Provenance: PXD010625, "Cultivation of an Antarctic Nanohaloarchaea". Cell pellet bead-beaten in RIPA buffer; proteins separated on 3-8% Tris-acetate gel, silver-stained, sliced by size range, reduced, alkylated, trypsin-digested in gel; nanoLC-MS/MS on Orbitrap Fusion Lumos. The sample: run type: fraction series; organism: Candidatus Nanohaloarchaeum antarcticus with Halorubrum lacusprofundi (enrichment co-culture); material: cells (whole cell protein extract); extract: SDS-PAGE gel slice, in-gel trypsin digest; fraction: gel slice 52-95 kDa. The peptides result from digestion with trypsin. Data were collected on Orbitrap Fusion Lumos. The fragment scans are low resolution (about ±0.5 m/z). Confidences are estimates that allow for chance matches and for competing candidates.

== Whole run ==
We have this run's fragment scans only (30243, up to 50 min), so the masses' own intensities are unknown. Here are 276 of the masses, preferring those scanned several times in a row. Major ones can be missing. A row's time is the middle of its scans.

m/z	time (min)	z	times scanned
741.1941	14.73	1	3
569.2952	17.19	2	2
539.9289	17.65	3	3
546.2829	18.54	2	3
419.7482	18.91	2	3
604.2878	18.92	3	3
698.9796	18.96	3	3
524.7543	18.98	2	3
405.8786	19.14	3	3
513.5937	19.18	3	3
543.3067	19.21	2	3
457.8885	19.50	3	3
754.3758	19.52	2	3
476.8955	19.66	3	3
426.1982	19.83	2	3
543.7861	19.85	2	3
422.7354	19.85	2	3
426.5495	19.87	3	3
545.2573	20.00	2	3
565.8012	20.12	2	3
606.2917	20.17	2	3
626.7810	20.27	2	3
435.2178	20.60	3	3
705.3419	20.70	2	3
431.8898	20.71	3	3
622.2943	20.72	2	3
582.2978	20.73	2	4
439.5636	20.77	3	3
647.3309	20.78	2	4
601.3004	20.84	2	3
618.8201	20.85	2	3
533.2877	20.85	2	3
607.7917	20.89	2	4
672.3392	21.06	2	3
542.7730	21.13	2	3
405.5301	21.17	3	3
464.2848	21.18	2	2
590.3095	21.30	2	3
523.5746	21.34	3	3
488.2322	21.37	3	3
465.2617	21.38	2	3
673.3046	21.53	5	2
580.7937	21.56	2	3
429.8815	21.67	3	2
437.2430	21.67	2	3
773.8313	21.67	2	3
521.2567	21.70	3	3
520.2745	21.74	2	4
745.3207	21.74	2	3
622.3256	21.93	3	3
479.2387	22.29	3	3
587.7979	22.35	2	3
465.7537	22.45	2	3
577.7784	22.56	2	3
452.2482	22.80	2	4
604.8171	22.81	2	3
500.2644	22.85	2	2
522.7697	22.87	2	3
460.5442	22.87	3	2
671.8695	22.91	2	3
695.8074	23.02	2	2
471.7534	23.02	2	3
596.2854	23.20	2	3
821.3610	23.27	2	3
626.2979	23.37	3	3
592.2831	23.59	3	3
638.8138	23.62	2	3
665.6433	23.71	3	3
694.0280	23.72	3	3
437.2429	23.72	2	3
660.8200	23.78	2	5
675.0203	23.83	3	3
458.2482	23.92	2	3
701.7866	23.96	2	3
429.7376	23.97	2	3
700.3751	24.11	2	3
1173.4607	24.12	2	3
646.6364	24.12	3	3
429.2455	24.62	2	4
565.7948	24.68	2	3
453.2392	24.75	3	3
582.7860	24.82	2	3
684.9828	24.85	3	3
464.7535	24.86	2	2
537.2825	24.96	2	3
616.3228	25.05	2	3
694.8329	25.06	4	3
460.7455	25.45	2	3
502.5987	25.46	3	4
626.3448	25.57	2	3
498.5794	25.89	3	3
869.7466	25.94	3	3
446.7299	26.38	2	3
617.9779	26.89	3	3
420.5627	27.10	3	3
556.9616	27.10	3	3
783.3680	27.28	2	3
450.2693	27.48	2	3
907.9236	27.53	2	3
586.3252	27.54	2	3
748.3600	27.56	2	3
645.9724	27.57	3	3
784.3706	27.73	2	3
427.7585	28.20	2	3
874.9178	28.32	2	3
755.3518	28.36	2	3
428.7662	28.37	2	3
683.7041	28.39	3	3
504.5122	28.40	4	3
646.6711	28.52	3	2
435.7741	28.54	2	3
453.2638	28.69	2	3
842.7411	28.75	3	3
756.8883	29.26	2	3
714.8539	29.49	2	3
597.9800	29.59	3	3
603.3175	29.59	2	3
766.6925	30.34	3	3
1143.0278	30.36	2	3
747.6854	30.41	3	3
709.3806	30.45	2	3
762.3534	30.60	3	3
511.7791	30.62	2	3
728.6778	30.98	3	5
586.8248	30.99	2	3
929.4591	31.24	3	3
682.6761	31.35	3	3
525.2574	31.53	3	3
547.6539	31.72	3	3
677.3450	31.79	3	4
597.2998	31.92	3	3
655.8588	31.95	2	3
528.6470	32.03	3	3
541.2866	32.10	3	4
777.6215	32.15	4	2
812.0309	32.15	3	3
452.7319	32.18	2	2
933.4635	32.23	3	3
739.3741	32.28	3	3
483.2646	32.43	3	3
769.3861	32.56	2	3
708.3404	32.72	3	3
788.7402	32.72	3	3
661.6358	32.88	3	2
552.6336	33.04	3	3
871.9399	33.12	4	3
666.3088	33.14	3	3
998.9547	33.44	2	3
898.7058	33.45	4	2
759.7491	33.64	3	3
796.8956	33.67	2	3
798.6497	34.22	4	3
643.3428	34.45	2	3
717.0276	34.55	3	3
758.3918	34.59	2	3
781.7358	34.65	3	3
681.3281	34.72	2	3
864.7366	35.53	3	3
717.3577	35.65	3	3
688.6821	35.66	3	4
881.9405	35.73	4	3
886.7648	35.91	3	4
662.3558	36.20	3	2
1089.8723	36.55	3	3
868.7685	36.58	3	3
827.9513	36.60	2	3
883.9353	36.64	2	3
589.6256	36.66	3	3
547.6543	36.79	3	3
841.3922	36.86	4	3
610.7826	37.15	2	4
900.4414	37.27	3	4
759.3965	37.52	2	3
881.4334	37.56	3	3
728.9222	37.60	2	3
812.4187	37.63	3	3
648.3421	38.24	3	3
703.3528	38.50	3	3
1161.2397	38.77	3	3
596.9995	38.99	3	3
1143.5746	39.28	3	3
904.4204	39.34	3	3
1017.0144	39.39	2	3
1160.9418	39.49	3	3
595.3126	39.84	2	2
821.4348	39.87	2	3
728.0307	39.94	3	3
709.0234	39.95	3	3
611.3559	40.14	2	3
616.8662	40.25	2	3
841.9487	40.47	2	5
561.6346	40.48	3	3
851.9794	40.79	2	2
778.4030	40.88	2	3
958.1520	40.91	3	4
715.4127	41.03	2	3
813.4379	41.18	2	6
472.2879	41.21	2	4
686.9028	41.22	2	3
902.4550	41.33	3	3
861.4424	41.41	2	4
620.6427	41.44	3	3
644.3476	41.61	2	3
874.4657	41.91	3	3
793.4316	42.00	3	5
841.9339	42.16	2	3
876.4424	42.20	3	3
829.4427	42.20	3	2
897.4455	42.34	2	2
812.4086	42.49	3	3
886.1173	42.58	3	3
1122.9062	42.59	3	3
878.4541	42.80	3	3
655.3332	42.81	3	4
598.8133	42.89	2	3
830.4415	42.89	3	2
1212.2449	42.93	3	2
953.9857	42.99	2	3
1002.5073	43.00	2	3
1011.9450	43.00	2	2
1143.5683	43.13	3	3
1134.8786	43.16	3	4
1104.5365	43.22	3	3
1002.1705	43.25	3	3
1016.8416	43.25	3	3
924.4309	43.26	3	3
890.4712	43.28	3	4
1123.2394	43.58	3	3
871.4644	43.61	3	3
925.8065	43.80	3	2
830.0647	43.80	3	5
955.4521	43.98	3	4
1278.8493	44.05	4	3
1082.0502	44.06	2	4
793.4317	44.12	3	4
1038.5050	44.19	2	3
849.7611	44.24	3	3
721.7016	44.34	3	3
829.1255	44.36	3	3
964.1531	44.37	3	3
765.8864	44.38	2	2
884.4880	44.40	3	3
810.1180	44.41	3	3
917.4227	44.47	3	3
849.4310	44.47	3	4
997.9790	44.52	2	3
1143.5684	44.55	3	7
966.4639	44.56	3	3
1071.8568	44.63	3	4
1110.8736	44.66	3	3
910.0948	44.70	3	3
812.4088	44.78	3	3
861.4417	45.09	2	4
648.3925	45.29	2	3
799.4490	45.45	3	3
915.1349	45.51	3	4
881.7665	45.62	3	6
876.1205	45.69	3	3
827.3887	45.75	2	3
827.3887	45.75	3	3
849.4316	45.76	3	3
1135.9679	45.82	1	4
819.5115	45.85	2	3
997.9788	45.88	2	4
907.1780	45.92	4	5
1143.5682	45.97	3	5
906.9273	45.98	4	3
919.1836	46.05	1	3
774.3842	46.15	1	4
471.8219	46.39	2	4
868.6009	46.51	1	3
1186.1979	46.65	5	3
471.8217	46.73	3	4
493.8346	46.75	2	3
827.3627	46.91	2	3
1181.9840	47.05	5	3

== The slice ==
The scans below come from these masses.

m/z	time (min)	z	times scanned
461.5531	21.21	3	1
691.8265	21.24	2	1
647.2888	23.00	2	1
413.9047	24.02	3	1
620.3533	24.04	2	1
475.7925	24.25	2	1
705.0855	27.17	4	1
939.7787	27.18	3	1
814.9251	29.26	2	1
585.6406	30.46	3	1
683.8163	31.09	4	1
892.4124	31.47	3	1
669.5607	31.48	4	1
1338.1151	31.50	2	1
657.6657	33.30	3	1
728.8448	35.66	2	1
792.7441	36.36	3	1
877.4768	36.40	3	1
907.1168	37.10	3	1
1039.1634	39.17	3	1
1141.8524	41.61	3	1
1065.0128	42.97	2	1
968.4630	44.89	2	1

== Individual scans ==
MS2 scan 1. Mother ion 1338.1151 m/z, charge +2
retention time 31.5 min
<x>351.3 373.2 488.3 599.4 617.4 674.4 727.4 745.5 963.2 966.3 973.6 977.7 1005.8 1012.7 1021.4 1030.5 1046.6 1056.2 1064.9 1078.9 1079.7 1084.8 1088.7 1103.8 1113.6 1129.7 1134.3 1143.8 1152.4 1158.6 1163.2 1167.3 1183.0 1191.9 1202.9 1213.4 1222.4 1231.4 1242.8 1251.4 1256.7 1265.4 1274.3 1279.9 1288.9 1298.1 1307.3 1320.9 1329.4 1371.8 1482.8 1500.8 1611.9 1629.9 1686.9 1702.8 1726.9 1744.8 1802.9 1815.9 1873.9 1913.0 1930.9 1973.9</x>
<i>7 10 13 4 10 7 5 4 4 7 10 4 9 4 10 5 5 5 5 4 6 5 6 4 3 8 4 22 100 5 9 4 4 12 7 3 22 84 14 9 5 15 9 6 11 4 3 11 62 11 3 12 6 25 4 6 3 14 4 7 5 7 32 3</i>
Potential peptides:
* VDGTPFQGEDEEELRGGLEEHGFK [high, 99%]
Marked peaks: 351.3: y3; 488.3: y4; 973.6: y9; 1129.7: y10; 1242.8: y11; 1371.8: y12; 1500.8: y13; 1629.9: y14; 1744.8: y15; 1873.9: y16; 1930.9: y17; 1103.8: y19++; 1152.4: y20++; 1231.4: y22++; 1288.9: y23++; 373.2: b4; 745.5: b7; 1046.6: b10; 1702.8: b15; 1163.2: b21++; 1191.9: b22++; 1265.4: b23++; 1482.8: y13-H2O; 1611.9: y14-H2O; 1726.9: y15-H2O; 1222.4: y22-H2O++; 727.4: b7-H2O; 1158.6: b11-NH3; 617.4: y5 or b6; 1329.4: precursor-H2O++

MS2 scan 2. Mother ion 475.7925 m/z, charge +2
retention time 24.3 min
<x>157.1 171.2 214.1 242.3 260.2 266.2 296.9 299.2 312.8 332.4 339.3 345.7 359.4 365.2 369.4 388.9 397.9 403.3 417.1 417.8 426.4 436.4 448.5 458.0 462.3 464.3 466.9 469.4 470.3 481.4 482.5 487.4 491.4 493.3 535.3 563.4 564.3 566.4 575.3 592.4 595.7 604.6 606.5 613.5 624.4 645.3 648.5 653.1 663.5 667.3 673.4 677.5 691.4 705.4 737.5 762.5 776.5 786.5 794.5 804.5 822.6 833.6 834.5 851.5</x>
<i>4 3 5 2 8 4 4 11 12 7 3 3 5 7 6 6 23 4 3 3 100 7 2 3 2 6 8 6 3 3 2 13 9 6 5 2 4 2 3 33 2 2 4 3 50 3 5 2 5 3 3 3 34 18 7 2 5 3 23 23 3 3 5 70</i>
Potential peptides:
* VGGIHQVLK [high, 99%]
Marked peaks: 260.2: y2; 359.4: y3; 487.4: y4; 624.4: y5; 312.8: y5++; 737.5: y6; 794.5: y7; 397.9: y7++; 851.5: y8; 426.4: y8++; 157.1: b2; 214.1: b3; 464.3: b5; 592.4: b6; 691.4: b7; 804.5: b8; 834.5: y8-NH3; 575.3: b6-NH3; 673.4: b7-H2O; 786.5: b8-H2O; 299.2: a4; 564.3: a6; 466.9: precursor-H2O++

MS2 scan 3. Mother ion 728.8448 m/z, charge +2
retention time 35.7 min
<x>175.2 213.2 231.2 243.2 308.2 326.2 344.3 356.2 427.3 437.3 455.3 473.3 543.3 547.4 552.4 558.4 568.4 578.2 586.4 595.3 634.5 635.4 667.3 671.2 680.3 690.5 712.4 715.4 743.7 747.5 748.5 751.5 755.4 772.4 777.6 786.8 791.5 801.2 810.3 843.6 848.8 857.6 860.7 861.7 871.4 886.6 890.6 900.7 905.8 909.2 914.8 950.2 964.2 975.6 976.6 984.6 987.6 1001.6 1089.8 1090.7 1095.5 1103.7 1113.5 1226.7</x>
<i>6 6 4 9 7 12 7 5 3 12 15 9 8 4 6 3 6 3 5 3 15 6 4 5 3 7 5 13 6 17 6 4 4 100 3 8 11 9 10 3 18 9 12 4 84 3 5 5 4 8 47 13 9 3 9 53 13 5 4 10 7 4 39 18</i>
Potential peptides:
* ETLELVGYDFDR [fairly high, 90%]
Marked peaks: 175.2: y1; 437.3: y3; 552.4: y4; 715.4: y5; 772.4: y6; 871.4: y7; 984.6: y8; 1113.5: y9; 1226.7: y10; 231.2: b2; 344.3: b3; 473.3: b4; 586.4: b5; 755.4: y6-NH3; 1095.5: y9-H2O; 213.2: b2-H2O; 326.2: b3-H2O; 455.3: b4-H2O; 568.4: b5-H2O; 558.4: a5

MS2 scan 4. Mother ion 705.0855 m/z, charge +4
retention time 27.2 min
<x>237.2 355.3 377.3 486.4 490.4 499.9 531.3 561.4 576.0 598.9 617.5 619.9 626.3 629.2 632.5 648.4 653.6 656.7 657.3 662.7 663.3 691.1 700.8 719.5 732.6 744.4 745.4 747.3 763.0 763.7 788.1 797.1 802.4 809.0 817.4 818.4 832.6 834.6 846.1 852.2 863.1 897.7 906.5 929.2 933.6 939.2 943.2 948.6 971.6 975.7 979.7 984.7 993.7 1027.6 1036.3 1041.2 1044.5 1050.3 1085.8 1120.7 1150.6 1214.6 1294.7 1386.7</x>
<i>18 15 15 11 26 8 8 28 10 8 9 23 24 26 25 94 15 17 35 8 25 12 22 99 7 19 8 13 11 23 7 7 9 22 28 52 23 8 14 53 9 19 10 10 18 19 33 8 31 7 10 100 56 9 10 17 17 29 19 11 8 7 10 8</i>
Potential peptides:
* TYEHPRVDTDATHGSGC[Carbamidomethyl]TLASAITTR [high, 99%]
Marked peaks: 377.3: y3; 490.4: y4; 561.4: y5; 648.4: y6; 719.5: y7; 832.6: y8; 933.6: y9; 1150.6: y11; 1294.7: y13; 802.4: y16++; 852.2: y24+++; 906.5: y25+++; 531.3: b4; 499.9: b8++; 1214.6: b10; 1386.7: b12; 834.6: b15++; 863.1: b16++; 943.2: b17++; 629.2: b17+++; 993.7: b18++; 1050.3: b19++; 1085.8: b20++; 984.7: b18-H2O++; 1041.2: b19-H2O++; 237.2: a2; 576.0: y11++ or b16+++

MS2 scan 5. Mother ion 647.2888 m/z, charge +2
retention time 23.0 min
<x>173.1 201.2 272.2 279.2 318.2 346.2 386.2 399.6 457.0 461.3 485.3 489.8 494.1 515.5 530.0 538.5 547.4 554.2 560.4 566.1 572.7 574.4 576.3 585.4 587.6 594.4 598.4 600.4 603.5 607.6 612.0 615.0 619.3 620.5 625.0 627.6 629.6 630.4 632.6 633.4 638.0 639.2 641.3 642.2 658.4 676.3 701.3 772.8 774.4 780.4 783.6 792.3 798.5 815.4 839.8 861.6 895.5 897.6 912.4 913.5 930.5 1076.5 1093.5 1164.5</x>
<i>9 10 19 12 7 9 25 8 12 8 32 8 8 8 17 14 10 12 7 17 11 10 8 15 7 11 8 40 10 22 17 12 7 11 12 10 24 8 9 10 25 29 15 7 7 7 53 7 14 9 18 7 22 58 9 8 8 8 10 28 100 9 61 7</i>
Potential peptides:
* EAYDNTDVNPR [high, 99%]
Marked peaks: 272.2: y2; 386.2: y3; 485.3: y4; 600.4: y5; 701.3: y6; 815.4: y7; 930.5: y8; 1093.5: y9; 547.4: y9++; 1164.5: y10; 201.2: b2; 912.4: y8-H2O; 1076.5: y9-NH3; 346.2: b3-H2O; 461.3: b4-H2O; 576.3: b5-NH3; 676.3: b6-H2O; 792.3: b7-NH3; 173.1: a2

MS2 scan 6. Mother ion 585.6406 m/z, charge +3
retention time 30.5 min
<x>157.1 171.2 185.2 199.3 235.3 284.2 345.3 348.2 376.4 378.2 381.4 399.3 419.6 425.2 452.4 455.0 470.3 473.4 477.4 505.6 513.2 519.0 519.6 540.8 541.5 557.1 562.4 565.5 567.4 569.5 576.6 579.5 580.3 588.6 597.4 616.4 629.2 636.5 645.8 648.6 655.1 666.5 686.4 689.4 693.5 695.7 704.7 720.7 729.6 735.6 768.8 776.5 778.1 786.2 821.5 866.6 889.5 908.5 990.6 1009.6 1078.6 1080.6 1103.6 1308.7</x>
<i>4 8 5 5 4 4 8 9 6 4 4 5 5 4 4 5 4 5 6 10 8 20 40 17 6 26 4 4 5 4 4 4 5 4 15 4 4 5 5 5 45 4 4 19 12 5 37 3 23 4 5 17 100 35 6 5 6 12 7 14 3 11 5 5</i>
Potential peptides:
* SPYVDLATSQGYKLGR [high, 99%]
Marked peaks: 345.3: y3; 473.4: y4; 636.5: y5; 693.5: y6; 821.5: y7; 908.5: y8; 455.0: y8++; 1009.6: y9; 505.6: y9++; 1080.6: y10; 540.8: y10++; 597.4: y11++; 1308.7: y12; 655.1: y12++; 704.7: y13++; 786.2: y14++; 557.1: y15+++; 185.2: b2; 348.2: b3; 562.4: b5

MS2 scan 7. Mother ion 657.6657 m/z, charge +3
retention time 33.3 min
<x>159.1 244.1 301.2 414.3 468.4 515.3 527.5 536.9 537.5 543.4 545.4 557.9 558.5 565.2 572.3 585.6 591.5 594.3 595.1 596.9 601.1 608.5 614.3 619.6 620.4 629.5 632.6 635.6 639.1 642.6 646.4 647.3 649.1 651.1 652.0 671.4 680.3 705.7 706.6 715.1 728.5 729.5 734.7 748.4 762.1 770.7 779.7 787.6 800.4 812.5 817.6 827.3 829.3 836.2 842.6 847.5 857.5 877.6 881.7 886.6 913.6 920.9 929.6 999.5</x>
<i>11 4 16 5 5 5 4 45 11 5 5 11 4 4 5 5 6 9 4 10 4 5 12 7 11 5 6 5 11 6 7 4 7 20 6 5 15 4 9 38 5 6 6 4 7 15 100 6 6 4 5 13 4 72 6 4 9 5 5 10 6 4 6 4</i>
Potential peptides:
* GGWLEQLDHRVPSSFSR [high, 99%]
Marked peaks: 680.3: y6; 468.4: y8++; 536.9: y9++; 594.3: y10++; 651.1: y11++; 715.1: y12++; 836.2: y14++; 557.9: y14+++; 639.1: y16+++; 301.2: b3; 414.3: b4; 543.4: b5; 671.4: b6; 596.9: b10++; 646.4: b11++; 244.1: y2-H2O; 770.7: y13-H2O++; 779.7: y13++ or y7; 827.3: y14-H2O++ or y14-NH3++; 159.1: immonium W

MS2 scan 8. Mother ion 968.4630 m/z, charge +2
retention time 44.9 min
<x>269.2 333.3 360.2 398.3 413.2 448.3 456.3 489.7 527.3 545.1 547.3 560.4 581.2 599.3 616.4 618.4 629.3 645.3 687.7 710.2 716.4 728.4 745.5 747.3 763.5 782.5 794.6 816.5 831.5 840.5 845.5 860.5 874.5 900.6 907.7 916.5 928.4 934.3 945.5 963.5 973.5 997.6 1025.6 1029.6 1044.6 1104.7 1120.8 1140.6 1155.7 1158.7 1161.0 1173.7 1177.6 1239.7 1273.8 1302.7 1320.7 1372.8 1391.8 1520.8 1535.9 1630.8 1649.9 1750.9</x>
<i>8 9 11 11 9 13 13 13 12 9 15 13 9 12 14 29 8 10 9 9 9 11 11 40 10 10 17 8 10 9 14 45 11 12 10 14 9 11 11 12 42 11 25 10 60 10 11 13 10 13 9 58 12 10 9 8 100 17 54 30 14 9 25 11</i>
Potential peptides:
* NATEEAFEALIEAVDGEK [high, 99%]
Marked peaks: 333.3: y3; 448.3: y4; 547.3: y5; 618.4: y6; 747.3: y7; 860.5: y8; 973.5: y9; 1044.6: y10; 1173.7: y11; 1320.7: y12; 1391.8: y13; 1520.8: y14; 1649.9: y15; 1750.9: y16; 616.4: b6; 763.5: b7; 963.5: b9; 1155.7: y11-H2O; 1302.7: y12-H2O; 269.2: b3-H2O; 398.3: b4-H2O; 527.3: b5-H2O; 599.3: b6-NH3; 745.5: b7-H2O; 874.5: b8-H2O; 945.5: b9-H2O; 1372.8: b13-NH3

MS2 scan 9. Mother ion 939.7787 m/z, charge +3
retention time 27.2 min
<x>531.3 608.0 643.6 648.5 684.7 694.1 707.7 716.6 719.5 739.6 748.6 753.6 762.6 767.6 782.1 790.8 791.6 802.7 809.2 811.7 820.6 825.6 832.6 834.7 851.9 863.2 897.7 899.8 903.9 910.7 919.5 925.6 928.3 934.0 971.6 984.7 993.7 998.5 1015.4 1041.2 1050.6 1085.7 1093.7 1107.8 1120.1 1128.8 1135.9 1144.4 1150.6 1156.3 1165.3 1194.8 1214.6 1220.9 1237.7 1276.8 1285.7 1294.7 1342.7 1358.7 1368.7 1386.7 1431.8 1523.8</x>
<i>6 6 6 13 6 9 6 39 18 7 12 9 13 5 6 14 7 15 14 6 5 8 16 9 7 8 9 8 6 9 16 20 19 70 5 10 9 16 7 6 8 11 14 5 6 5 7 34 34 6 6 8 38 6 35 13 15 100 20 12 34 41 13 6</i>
The same neutral mass as scan 4, at another charge and at about the same time. The peaks in common include scan 4's b18++, b20++, y6, y7, y8, y11, y13 and y16++.
Potential peptides:
* TYEHPRVDTDATHGSGC[Carbamidomethyl]TLASAITTR [high, 99%]
Marked peaks: 648.5: y6; 719.5: y7; 832.6: y8; 1093.7: y10; 1150.6: y11; 1237.7: y12; 1294.7: y13; 1431.8: y14; 716.6: y14++; 802.7: y16++; 910.7: y18++; 1144.4: y22++; 531.3: b4; 998.5: b8; 1214.6: b10; 1285.7: b11; 643.6: b11++; 1386.7: b12; 694.1: b12++; 1523.8: b13; 762.6: b13++; 790.8: b14++; 834.7: b15++; 863.2: b16++; 993.7: b18++; 1085.7: b20++; 1368.7: b12-H2O; 753.6: b13-H2O++; 825.6: b15-H2O++; 984.7: b18-H2O++; 1041.2: b19-H2O++; 1120.1: b21-H2O++; 1358.7: y25++ or a12

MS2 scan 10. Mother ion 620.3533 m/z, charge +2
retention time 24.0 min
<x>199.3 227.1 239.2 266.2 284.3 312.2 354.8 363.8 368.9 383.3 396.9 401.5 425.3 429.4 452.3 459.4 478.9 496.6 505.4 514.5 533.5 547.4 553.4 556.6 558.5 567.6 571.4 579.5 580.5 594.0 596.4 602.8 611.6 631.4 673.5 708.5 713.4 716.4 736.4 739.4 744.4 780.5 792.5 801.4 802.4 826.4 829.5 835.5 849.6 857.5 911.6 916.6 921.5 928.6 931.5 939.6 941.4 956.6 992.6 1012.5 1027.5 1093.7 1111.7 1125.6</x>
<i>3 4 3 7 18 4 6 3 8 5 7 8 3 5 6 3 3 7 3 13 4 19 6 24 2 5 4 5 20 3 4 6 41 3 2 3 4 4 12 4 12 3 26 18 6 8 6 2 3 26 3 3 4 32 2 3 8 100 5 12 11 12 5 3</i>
Potential peptides:
* RGVC[Carbamidomethyl]GTILVHK [fairly high, 95%]
Marked peaks: 284.3: y2; 383.3: y3; 631.4: b6; 744.4: b7; 857.5: b8; 956.6: b9; 1093.7: b10; 547.4: b10++; 266.2: y2-H2O; 939.6: b9-NH3; 716.4: a7; 829.5: a8; 928.6: a9; 611.6: precursor-H2O++

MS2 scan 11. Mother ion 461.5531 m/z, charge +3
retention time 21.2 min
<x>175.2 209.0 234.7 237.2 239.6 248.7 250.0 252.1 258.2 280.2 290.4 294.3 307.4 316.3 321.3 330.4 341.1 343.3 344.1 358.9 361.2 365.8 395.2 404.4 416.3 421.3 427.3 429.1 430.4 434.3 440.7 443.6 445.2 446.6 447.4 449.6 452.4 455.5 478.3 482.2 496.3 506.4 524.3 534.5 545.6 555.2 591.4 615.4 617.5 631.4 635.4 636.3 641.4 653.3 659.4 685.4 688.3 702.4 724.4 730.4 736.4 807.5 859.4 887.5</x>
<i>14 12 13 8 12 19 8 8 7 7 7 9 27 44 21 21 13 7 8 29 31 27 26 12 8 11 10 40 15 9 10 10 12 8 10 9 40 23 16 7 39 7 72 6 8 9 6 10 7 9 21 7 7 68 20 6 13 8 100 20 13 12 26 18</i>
Potential peptides:
* TRHTYAEYADR [high, 99%]
Marked peaks: 175.2: y1; 361.2: y3; 524.3: y4; 653.3: y5; 724.4: y6; 887.5: y7; 258.2: b2; 395.2: b3; 496.3: b4; 248.7: b4++; 659.4: b5; 330.4: b5++; 730.4: b6; 365.8: b6++; 859.4: b7; 430.4: b7++; 344.1: y3-NH3; 478.3: b4-H2O; 321.3: b5-H2O++; 421.3: b7-H2O++; 455.5: precursor-H2O+++

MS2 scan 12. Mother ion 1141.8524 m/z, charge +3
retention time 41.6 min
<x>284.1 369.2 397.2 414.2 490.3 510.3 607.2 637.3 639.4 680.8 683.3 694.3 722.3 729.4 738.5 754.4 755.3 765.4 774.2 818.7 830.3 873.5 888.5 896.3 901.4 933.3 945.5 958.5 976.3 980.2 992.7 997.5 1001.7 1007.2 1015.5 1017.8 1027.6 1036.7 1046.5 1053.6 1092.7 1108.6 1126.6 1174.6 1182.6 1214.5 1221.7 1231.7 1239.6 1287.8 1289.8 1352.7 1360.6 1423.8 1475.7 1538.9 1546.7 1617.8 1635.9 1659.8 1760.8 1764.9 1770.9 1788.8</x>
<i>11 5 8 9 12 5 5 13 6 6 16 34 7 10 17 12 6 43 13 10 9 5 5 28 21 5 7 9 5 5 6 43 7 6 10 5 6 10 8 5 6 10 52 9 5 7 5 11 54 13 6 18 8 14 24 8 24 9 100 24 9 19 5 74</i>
Potential peptides:
* ARADGPDAFGGTDEDALEPDALLETMAGFGNSGR [high, 99%]
Marked peaks: 490.3: y5; 637.3: y6; 694.3: y7; 765.4: y8; 896.3: y9; 997.5: y10; 1126.6: y11; 1239.6: y12; 1352.7: y13; 1423.8: y14; 1538.9: y15; 1635.9: y16; 818.7: y16++; 1764.9: y17; 414.2: b4; 683.3: b7; 754.4: b8; 901.4: b9; 958.5: b10; 1015.5: b11; 1231.7: b13; 1360.6: b14; 680.8: b14++; 1475.7: b15; 738.5: b15++; 1546.7: b16; 774.2: b16++; 1659.8: b17; 830.3: b17++; 1788.8: b18; 1036.7: b21++; 1108.6: y11-H2O; 1221.7: y12-H2O; 1617.8: y16-H2O; 397.2: b4-NH3; 1770.9: b18-H2O; 1027.6: b21-H2O++; 873.5: a9; 1760.8: a18; 755.3: b8 M+1

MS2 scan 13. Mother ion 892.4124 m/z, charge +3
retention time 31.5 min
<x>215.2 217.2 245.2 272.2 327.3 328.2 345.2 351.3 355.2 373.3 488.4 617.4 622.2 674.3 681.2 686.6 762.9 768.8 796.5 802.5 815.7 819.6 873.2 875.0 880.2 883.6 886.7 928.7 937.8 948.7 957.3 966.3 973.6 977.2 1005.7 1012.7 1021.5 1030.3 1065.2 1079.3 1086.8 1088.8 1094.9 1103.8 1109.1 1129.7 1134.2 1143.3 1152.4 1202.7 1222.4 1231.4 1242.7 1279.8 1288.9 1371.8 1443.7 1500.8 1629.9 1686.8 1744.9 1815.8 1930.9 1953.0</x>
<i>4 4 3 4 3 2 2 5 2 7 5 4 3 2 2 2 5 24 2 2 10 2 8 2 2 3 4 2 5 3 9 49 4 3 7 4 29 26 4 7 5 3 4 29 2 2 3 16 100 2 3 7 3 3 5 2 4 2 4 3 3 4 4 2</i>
The same neutral mass as scan 1, in a different charge state and at about the same time. Recurring here: scan 1's y13, y14, y15, y17, y19++, y20++, y22++ and y23++.
Potential peptides:
* VDGTPFQGEDEEELRGGLEEHGFK [high, 99%]
Marked peaks: 351.3: y3; 488.4: y4; 973.6: y9; 1129.7: y10; 1242.7: y11; 1371.8: y12; 686.6: y12++; 1500.8: y13; 1629.9: y14; 815.7: y14++; 1744.9: y15; 873.2: y15++; 937.8: y16++; 1930.9: y17; 966.3: y17++; 1103.8: y19++; 1152.4: y20++; 768.8: y20+++; 1202.7: y21++; 1231.4: y22++; 1288.9: y23++; 215.2: b2; 272.2: b3; 373.3: b4; 802.5: b8; 1143.3: y20-H2O++; 355.2: b4-H2O; 957.3: y17-H2O++ or b18-NH3++; 1030.3: y18++ or b19++

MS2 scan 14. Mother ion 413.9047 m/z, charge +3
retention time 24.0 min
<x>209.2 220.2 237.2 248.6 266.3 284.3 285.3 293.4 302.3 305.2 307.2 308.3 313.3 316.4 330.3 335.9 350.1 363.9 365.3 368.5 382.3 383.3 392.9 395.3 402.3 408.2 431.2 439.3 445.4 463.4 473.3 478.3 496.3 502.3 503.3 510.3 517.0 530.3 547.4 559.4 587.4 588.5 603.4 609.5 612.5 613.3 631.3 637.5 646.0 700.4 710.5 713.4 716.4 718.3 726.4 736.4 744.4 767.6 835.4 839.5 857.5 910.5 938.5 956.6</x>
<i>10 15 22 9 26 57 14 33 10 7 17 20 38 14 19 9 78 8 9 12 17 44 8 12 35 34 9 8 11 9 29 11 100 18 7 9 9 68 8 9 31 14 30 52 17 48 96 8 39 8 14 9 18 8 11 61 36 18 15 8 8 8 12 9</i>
The same neutral mass as scan 10, in a different charge state and at about the same time. The peaks in common include scan 10's b6, b7, b8, b9, b10++, y2 and y3.
Potential peptides:
* RGVC[Carbamidomethyl]GTILVHK [high, 99%]
Marked peaks: 284.3: y2; 383.3: y3; 496.3: y4; 609.5: y5; 305.2: y5++; 710.5: y6; 767.6: y7; 313.3: b3; 473.3: b4; 237.2: b4++; 530.3: b5; 631.3: b6; 316.4: b6++; 744.4: b7; 857.5: b8; 956.6: b9; 547.4: b10++; 478.3: y4-H2O; 910.5: y8-NH3; 307.2: b6-H2O++; 726.4: b7-H2O; 363.9: b7-H2O++; 839.5: b8-H2O; 938.5: b9-H2O; 365.3: y3-H2O or b10+++; 408.2: precursor-H2O+++

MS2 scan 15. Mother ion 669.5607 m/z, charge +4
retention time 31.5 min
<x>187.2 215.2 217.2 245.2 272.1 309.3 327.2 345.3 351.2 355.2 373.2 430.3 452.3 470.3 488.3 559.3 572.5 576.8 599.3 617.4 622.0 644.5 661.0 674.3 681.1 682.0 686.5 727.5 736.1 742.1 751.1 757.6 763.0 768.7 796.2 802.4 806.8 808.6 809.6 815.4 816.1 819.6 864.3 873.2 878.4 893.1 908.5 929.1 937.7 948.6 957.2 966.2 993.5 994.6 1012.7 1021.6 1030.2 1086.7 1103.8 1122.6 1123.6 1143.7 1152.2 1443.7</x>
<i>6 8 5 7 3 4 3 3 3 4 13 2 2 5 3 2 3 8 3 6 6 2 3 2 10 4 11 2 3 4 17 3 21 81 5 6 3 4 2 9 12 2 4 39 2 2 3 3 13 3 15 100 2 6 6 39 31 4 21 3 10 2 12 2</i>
The same neutral mass as scan 13, in a different charge state and at about the same time. Recurring here: scan 13's y12++, y14++, y15++, y16++, y17++, y19++, y20++ and y20+++.
Potential peptides:
* VDGTPFQGEDEEELRGGLEEHGFK [high, 99%]
Marked peaks: 351.2: y3; 488.3: y4; 430.3: y7++; 622.0: y11++; 686.5: y12++; 751.1: y13++; 815.4: y14++; 873.2: y15++; 937.7: y16++; 966.2: y17++; 1103.8: y19++; 1152.2: y20++; 768.7: y20+++; 215.2: b2; 272.1: b3; 373.2: b4; 802.4: b8; 681.1: y18-H2O+++; 355.2: b4-H2O; 452.3: b5-H2O; 957.2: y17-H2O++ or b18-NH3++; 1030.2: y18++ or b19++

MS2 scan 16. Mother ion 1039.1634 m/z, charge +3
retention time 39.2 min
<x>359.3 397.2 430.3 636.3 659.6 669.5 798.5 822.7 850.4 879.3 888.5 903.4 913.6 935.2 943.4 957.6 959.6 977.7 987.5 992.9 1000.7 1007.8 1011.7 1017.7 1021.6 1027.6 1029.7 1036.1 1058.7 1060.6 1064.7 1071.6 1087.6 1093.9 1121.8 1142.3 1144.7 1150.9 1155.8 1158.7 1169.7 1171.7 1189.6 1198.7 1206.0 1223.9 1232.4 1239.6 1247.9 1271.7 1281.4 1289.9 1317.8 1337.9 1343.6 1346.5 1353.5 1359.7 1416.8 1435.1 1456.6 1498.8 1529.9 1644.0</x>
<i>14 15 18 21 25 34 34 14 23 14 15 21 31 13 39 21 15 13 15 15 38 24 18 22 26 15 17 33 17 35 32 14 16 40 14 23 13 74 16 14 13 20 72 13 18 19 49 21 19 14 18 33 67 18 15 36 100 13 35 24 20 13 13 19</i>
Potential peptides:
* GM[Oxidation]GYNNYNDADGALNLVKEFDEPAAAVIK [high, 99%]
Marked peaks: 359.3: y3; 430.3: y4; 669.5: y7; 798.5: y8; 913.6: y9; 1060.6: y10; 1189.6: y11; 1317.8: y12; 659.6: y12++; 1416.8: y13; 1644.0: y15; 822.7: y15++; 879.3: y16++; 943.4: y18++; 1000.7: y19++; 1036.1: y20++; 1093.9: y21++; 1150.9: y22++; 1232.4: y23++; 1346.5: y25++; 1456.6: y27++; 1359.7: b13; 850.4: b16++; 1343.6: b25++; 1171.7: y11-H2O; 1529.9: y14 or y28++

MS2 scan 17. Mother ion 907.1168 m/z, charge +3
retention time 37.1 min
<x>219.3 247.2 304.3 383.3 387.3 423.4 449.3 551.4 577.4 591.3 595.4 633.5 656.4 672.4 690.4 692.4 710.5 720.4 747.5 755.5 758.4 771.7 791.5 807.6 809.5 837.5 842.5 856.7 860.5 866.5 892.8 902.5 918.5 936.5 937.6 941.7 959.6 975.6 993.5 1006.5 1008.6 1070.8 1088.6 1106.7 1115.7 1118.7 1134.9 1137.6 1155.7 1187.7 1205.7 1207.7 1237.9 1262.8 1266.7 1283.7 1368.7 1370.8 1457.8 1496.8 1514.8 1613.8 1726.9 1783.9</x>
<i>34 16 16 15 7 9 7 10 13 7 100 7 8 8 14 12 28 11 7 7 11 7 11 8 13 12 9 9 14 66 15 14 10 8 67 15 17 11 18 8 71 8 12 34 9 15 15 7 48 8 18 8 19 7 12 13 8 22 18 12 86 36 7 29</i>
Potential peptides:
* FVGFGAEEVGLVGSSQFAAGVDPDHVK [high, 99%]
Marked peaks: 383.3: y3; 595.4: y5; 710.5: y6; 809.5: y7; 866.5: y8; 937.6: y9; 1008.6: y10; 1155.7: y11; 1283.7: y12; 1370.8: y13; 1457.8: y14; 1514.8: y15; 1613.8: y16; 807.6: y16++; 1726.9: y17; 1783.9: y18; 892.8: y18++; 1006.5: y20++; 247.2: b2; 304.3: b3; 837.5: b8; 936.5: b9; 993.5: b10; 1205.7: b12; 1262.8: b13; 856.7: b17++; 1237.9: b25++; 577.4: y5-H2O; 692.4: y6-H2O; 791.5: y7-H2O; 1137.6: y11-H2O; 1266.7: y12-NH3; 720.4: y14-H2O++; 1496.8: y15-H2O; 690.4: b7-H2O; 975.6: b10-H2O; 1088.6: b11-H2O; 1187.7: b12-H2O; 219.3: a2; 423.4: a4; 551.4: a6; 918.5: b9-H2O or b19-H2O++; 1106.7: b11 or y22++

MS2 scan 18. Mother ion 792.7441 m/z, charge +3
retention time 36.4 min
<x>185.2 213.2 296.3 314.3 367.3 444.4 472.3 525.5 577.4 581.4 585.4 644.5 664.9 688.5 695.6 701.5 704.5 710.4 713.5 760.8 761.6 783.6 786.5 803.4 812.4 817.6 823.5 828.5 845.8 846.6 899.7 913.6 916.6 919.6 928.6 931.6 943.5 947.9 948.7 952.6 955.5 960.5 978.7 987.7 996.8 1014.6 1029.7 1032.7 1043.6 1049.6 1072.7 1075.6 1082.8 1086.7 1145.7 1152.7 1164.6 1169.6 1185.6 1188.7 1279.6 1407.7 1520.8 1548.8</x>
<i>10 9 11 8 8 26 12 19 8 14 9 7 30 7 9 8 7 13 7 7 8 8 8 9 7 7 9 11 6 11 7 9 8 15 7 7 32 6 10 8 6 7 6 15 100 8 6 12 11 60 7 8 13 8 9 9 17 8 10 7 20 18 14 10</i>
Potential peptides:
* VLTAPGFGLLQDDPEIEHPATR [high, 99%]
Marked peaks: 444.4: y4; 581.4: y5; 710.4: y6; 823.5: y7; 952.6: y8; 1049.6: y9; 525.5: y9++; 1164.6: y10; 1279.6: y11; 1407.7: y12; 1520.8: y13; 760.8: y13++; 817.6: y14++; 919.6: y16++; 947.9: y17++; 996.8: y18++; 688.5: y19+++; 1082.8: y20++; 213.2: b2; 314.3: b3; 695.6: y12-H2O++; 987.7: y18-H2O++; 296.3: b3-H2O; 367.3: b4-H2O; 185.2: a2; 828.5: a9

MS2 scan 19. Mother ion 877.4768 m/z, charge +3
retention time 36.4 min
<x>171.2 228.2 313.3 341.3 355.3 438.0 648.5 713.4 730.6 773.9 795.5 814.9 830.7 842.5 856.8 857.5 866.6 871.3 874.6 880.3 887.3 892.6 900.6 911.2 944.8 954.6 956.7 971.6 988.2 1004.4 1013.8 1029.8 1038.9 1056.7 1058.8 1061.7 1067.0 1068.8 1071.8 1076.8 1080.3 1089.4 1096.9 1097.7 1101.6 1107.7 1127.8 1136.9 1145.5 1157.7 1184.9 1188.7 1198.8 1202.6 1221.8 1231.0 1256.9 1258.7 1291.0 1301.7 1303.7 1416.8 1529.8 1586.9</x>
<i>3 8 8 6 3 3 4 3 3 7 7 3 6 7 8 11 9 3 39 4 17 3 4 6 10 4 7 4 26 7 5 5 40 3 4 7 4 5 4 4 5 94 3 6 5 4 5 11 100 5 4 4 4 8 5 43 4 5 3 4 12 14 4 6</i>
Potential peptides:
* AVGILTTSDLISARQDDPVYIVQR [high, 99%]
Marked peaks: 874.6: y7; 730.6: y12++; 773.9: y13++; 830.7: y14++; 887.3: y15++; 944.8: y16++; 988.2: y17++; 1038.9: y18++; 1089.4: y19++; 1145.5: y20++; 1202.6: y21++; 1231.0: y22++; 171.2: b2; 228.2: b3; 341.3: b4; 1058.8: b20++; 857.5: y7-NH3; 1529.8: y13-NH3; 1136.9: y20-H2O++; 1056.7: a11

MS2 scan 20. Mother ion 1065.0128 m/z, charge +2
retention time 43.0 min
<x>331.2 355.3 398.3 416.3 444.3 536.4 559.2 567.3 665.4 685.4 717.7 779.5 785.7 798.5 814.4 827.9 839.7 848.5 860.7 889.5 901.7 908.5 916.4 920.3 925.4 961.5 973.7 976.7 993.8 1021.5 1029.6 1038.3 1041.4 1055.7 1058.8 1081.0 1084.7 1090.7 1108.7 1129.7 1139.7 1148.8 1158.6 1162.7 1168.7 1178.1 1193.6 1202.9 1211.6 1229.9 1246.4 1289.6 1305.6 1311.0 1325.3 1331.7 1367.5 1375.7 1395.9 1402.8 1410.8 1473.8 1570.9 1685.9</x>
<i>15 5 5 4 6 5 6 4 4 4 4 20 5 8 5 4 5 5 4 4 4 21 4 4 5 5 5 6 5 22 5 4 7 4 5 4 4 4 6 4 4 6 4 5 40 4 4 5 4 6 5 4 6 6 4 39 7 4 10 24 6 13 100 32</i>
Potential peptides:
* SGADIDPAAYFIEGGELFTR [high, 99%]
Marked peaks: 536.4: y4; 665.4: y5; 779.5: y7; 908.5: y8; 1021.5: y9; 1168.7: y10; 1331.7: y11; 1402.8: y12; 1473.8: y13; 1570.9: y14; 1685.9: y15; 331.2: b4; 444.3: b5; 559.2: b6; 798.5: b9; 961.5: b10; 416.3: a5; 1193.6: a12

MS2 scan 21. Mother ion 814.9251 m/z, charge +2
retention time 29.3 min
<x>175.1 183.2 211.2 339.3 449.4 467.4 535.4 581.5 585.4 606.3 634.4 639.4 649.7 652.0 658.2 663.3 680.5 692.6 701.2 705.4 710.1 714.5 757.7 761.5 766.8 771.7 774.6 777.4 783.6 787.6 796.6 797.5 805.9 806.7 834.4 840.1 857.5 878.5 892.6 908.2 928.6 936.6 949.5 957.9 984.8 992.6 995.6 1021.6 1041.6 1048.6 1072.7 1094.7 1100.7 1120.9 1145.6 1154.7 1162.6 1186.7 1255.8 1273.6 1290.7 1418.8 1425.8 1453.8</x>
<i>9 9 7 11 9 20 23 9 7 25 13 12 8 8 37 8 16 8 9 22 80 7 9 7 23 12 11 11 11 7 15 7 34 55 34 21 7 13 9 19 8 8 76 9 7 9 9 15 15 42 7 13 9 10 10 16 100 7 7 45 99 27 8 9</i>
Potential peptides:
* PLKQNVDEAVSLC[Carbamidomethyl]R [high, 99%]
Marked peaks: 175.1: y1; 535.4: y4; 634.4: y5; 705.4: y6; 834.4: y7; 949.5: y8; 1048.6: y9; 1162.6: y10; 1290.7: y11; 1418.8: y12; 710.1: y12++; 766.8: y13++; 211.2: b2; 339.3: b3; 467.4: b4; 581.5: b5; 680.5: b6; 995.6: b9; 1094.7: b10; 1145.6: y10-NH3; 1273.6: y11-NH3; 449.4: b4-H2O; 663.3: b6-NH3; 777.4: b7-H2O; 183.2: a2; 805.9: precursor-H2O++

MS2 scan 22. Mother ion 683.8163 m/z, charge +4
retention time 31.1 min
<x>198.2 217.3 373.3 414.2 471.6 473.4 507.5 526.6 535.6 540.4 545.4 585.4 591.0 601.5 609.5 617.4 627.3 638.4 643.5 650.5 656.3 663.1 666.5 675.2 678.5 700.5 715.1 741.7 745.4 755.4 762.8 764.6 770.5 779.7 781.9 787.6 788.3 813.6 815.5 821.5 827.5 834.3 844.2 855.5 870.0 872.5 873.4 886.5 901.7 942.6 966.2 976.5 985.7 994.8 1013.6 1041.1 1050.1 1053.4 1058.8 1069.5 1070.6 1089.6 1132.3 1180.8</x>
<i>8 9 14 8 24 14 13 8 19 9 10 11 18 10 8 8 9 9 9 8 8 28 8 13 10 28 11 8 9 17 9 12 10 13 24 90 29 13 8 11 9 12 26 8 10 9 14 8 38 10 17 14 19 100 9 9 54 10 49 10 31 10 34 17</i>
Potential peptides: no reliable match

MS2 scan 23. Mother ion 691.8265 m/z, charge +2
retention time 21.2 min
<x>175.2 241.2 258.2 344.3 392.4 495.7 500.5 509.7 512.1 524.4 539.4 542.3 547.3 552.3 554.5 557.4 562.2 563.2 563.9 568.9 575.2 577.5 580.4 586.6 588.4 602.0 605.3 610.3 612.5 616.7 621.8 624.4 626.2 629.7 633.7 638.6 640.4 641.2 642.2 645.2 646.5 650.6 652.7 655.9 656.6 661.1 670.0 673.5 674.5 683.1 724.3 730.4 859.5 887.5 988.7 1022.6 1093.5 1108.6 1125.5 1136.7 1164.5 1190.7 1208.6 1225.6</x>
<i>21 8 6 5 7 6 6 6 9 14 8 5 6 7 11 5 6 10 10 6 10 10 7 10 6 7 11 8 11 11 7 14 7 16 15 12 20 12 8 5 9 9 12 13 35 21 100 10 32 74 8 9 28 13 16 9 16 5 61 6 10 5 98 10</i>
The same neutral mass as scan 11, in a different charge state and at about the same time. Recurring here: scan 11's b2, b6, b7, y1, y4, y6 and y7.
Potential peptides:
* TRHTYAEYADR [high, 99%]
Marked peaks: 175.2: y1; 524.4: y4; 724.3: y6; 887.5: y7; 1125.5: y9; 563.2: y9++; 258.2: b2; 730.4: b6; 859.5: b7; 1022.6: b8; 1093.5: b9; 1208.6: b10; 344.3: y3-NH3; 1108.6: y9-NH3; 554.5: y9-H2O++; 241.2: b2-NH3; 1190.7: b10-H2O; 683.1: precursor-H2O++

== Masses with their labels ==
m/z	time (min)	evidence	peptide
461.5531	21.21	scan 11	TRHTYAEYADR
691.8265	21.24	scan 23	TRHTYAEYADR
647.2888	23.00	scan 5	EAYDNTDVNPR
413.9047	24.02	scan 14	RGVC[Carbamidomethyl]GTILVHK
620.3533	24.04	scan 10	RGVC[Carbamidomethyl]GTILVHK
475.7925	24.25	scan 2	VGGIHQVLK
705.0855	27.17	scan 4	TYEHPRVDTDATHGSGC[Carbamidomethyl]TLASAITTR
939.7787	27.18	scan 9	TYEHPRVDTDATHGSGC[Carbamidomethyl]TLASAITTR
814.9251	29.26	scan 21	PLKQNVDEAVSLC[Carbamidomethyl]R
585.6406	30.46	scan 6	SPYVDLATSQGYKLGR
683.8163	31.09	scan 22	unknown
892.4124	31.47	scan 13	VDGTPFQGEDEEELRGGLEEHGFK
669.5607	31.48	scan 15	VDGTPFQGEDEEELRGGLEEHGFK
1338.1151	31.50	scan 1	VDGTPFQGEDEEELRGGLEEHGFK
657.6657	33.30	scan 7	GGWLEQLDHRVPSSFSR
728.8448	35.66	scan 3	ETLELVGYDFDR
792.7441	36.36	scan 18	VLTAPGFGLLQDDPEIEHPATR
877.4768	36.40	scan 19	AVGILTTSDLISARQDDPVYIVQR
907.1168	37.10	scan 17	FVGFGAEEVGLVGSSQFAAGVDPDHVK
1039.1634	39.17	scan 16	GM[Oxidation]GYNNYNDADGALNLVKEFDEPAAAVIK
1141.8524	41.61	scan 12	ARADGPDAFGGTDEDALEPDALLETMAGFGNSGR
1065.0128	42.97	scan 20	SGADIDPAAYFIEGGELFTR
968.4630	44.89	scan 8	NATEEAFEALIEAVDGEK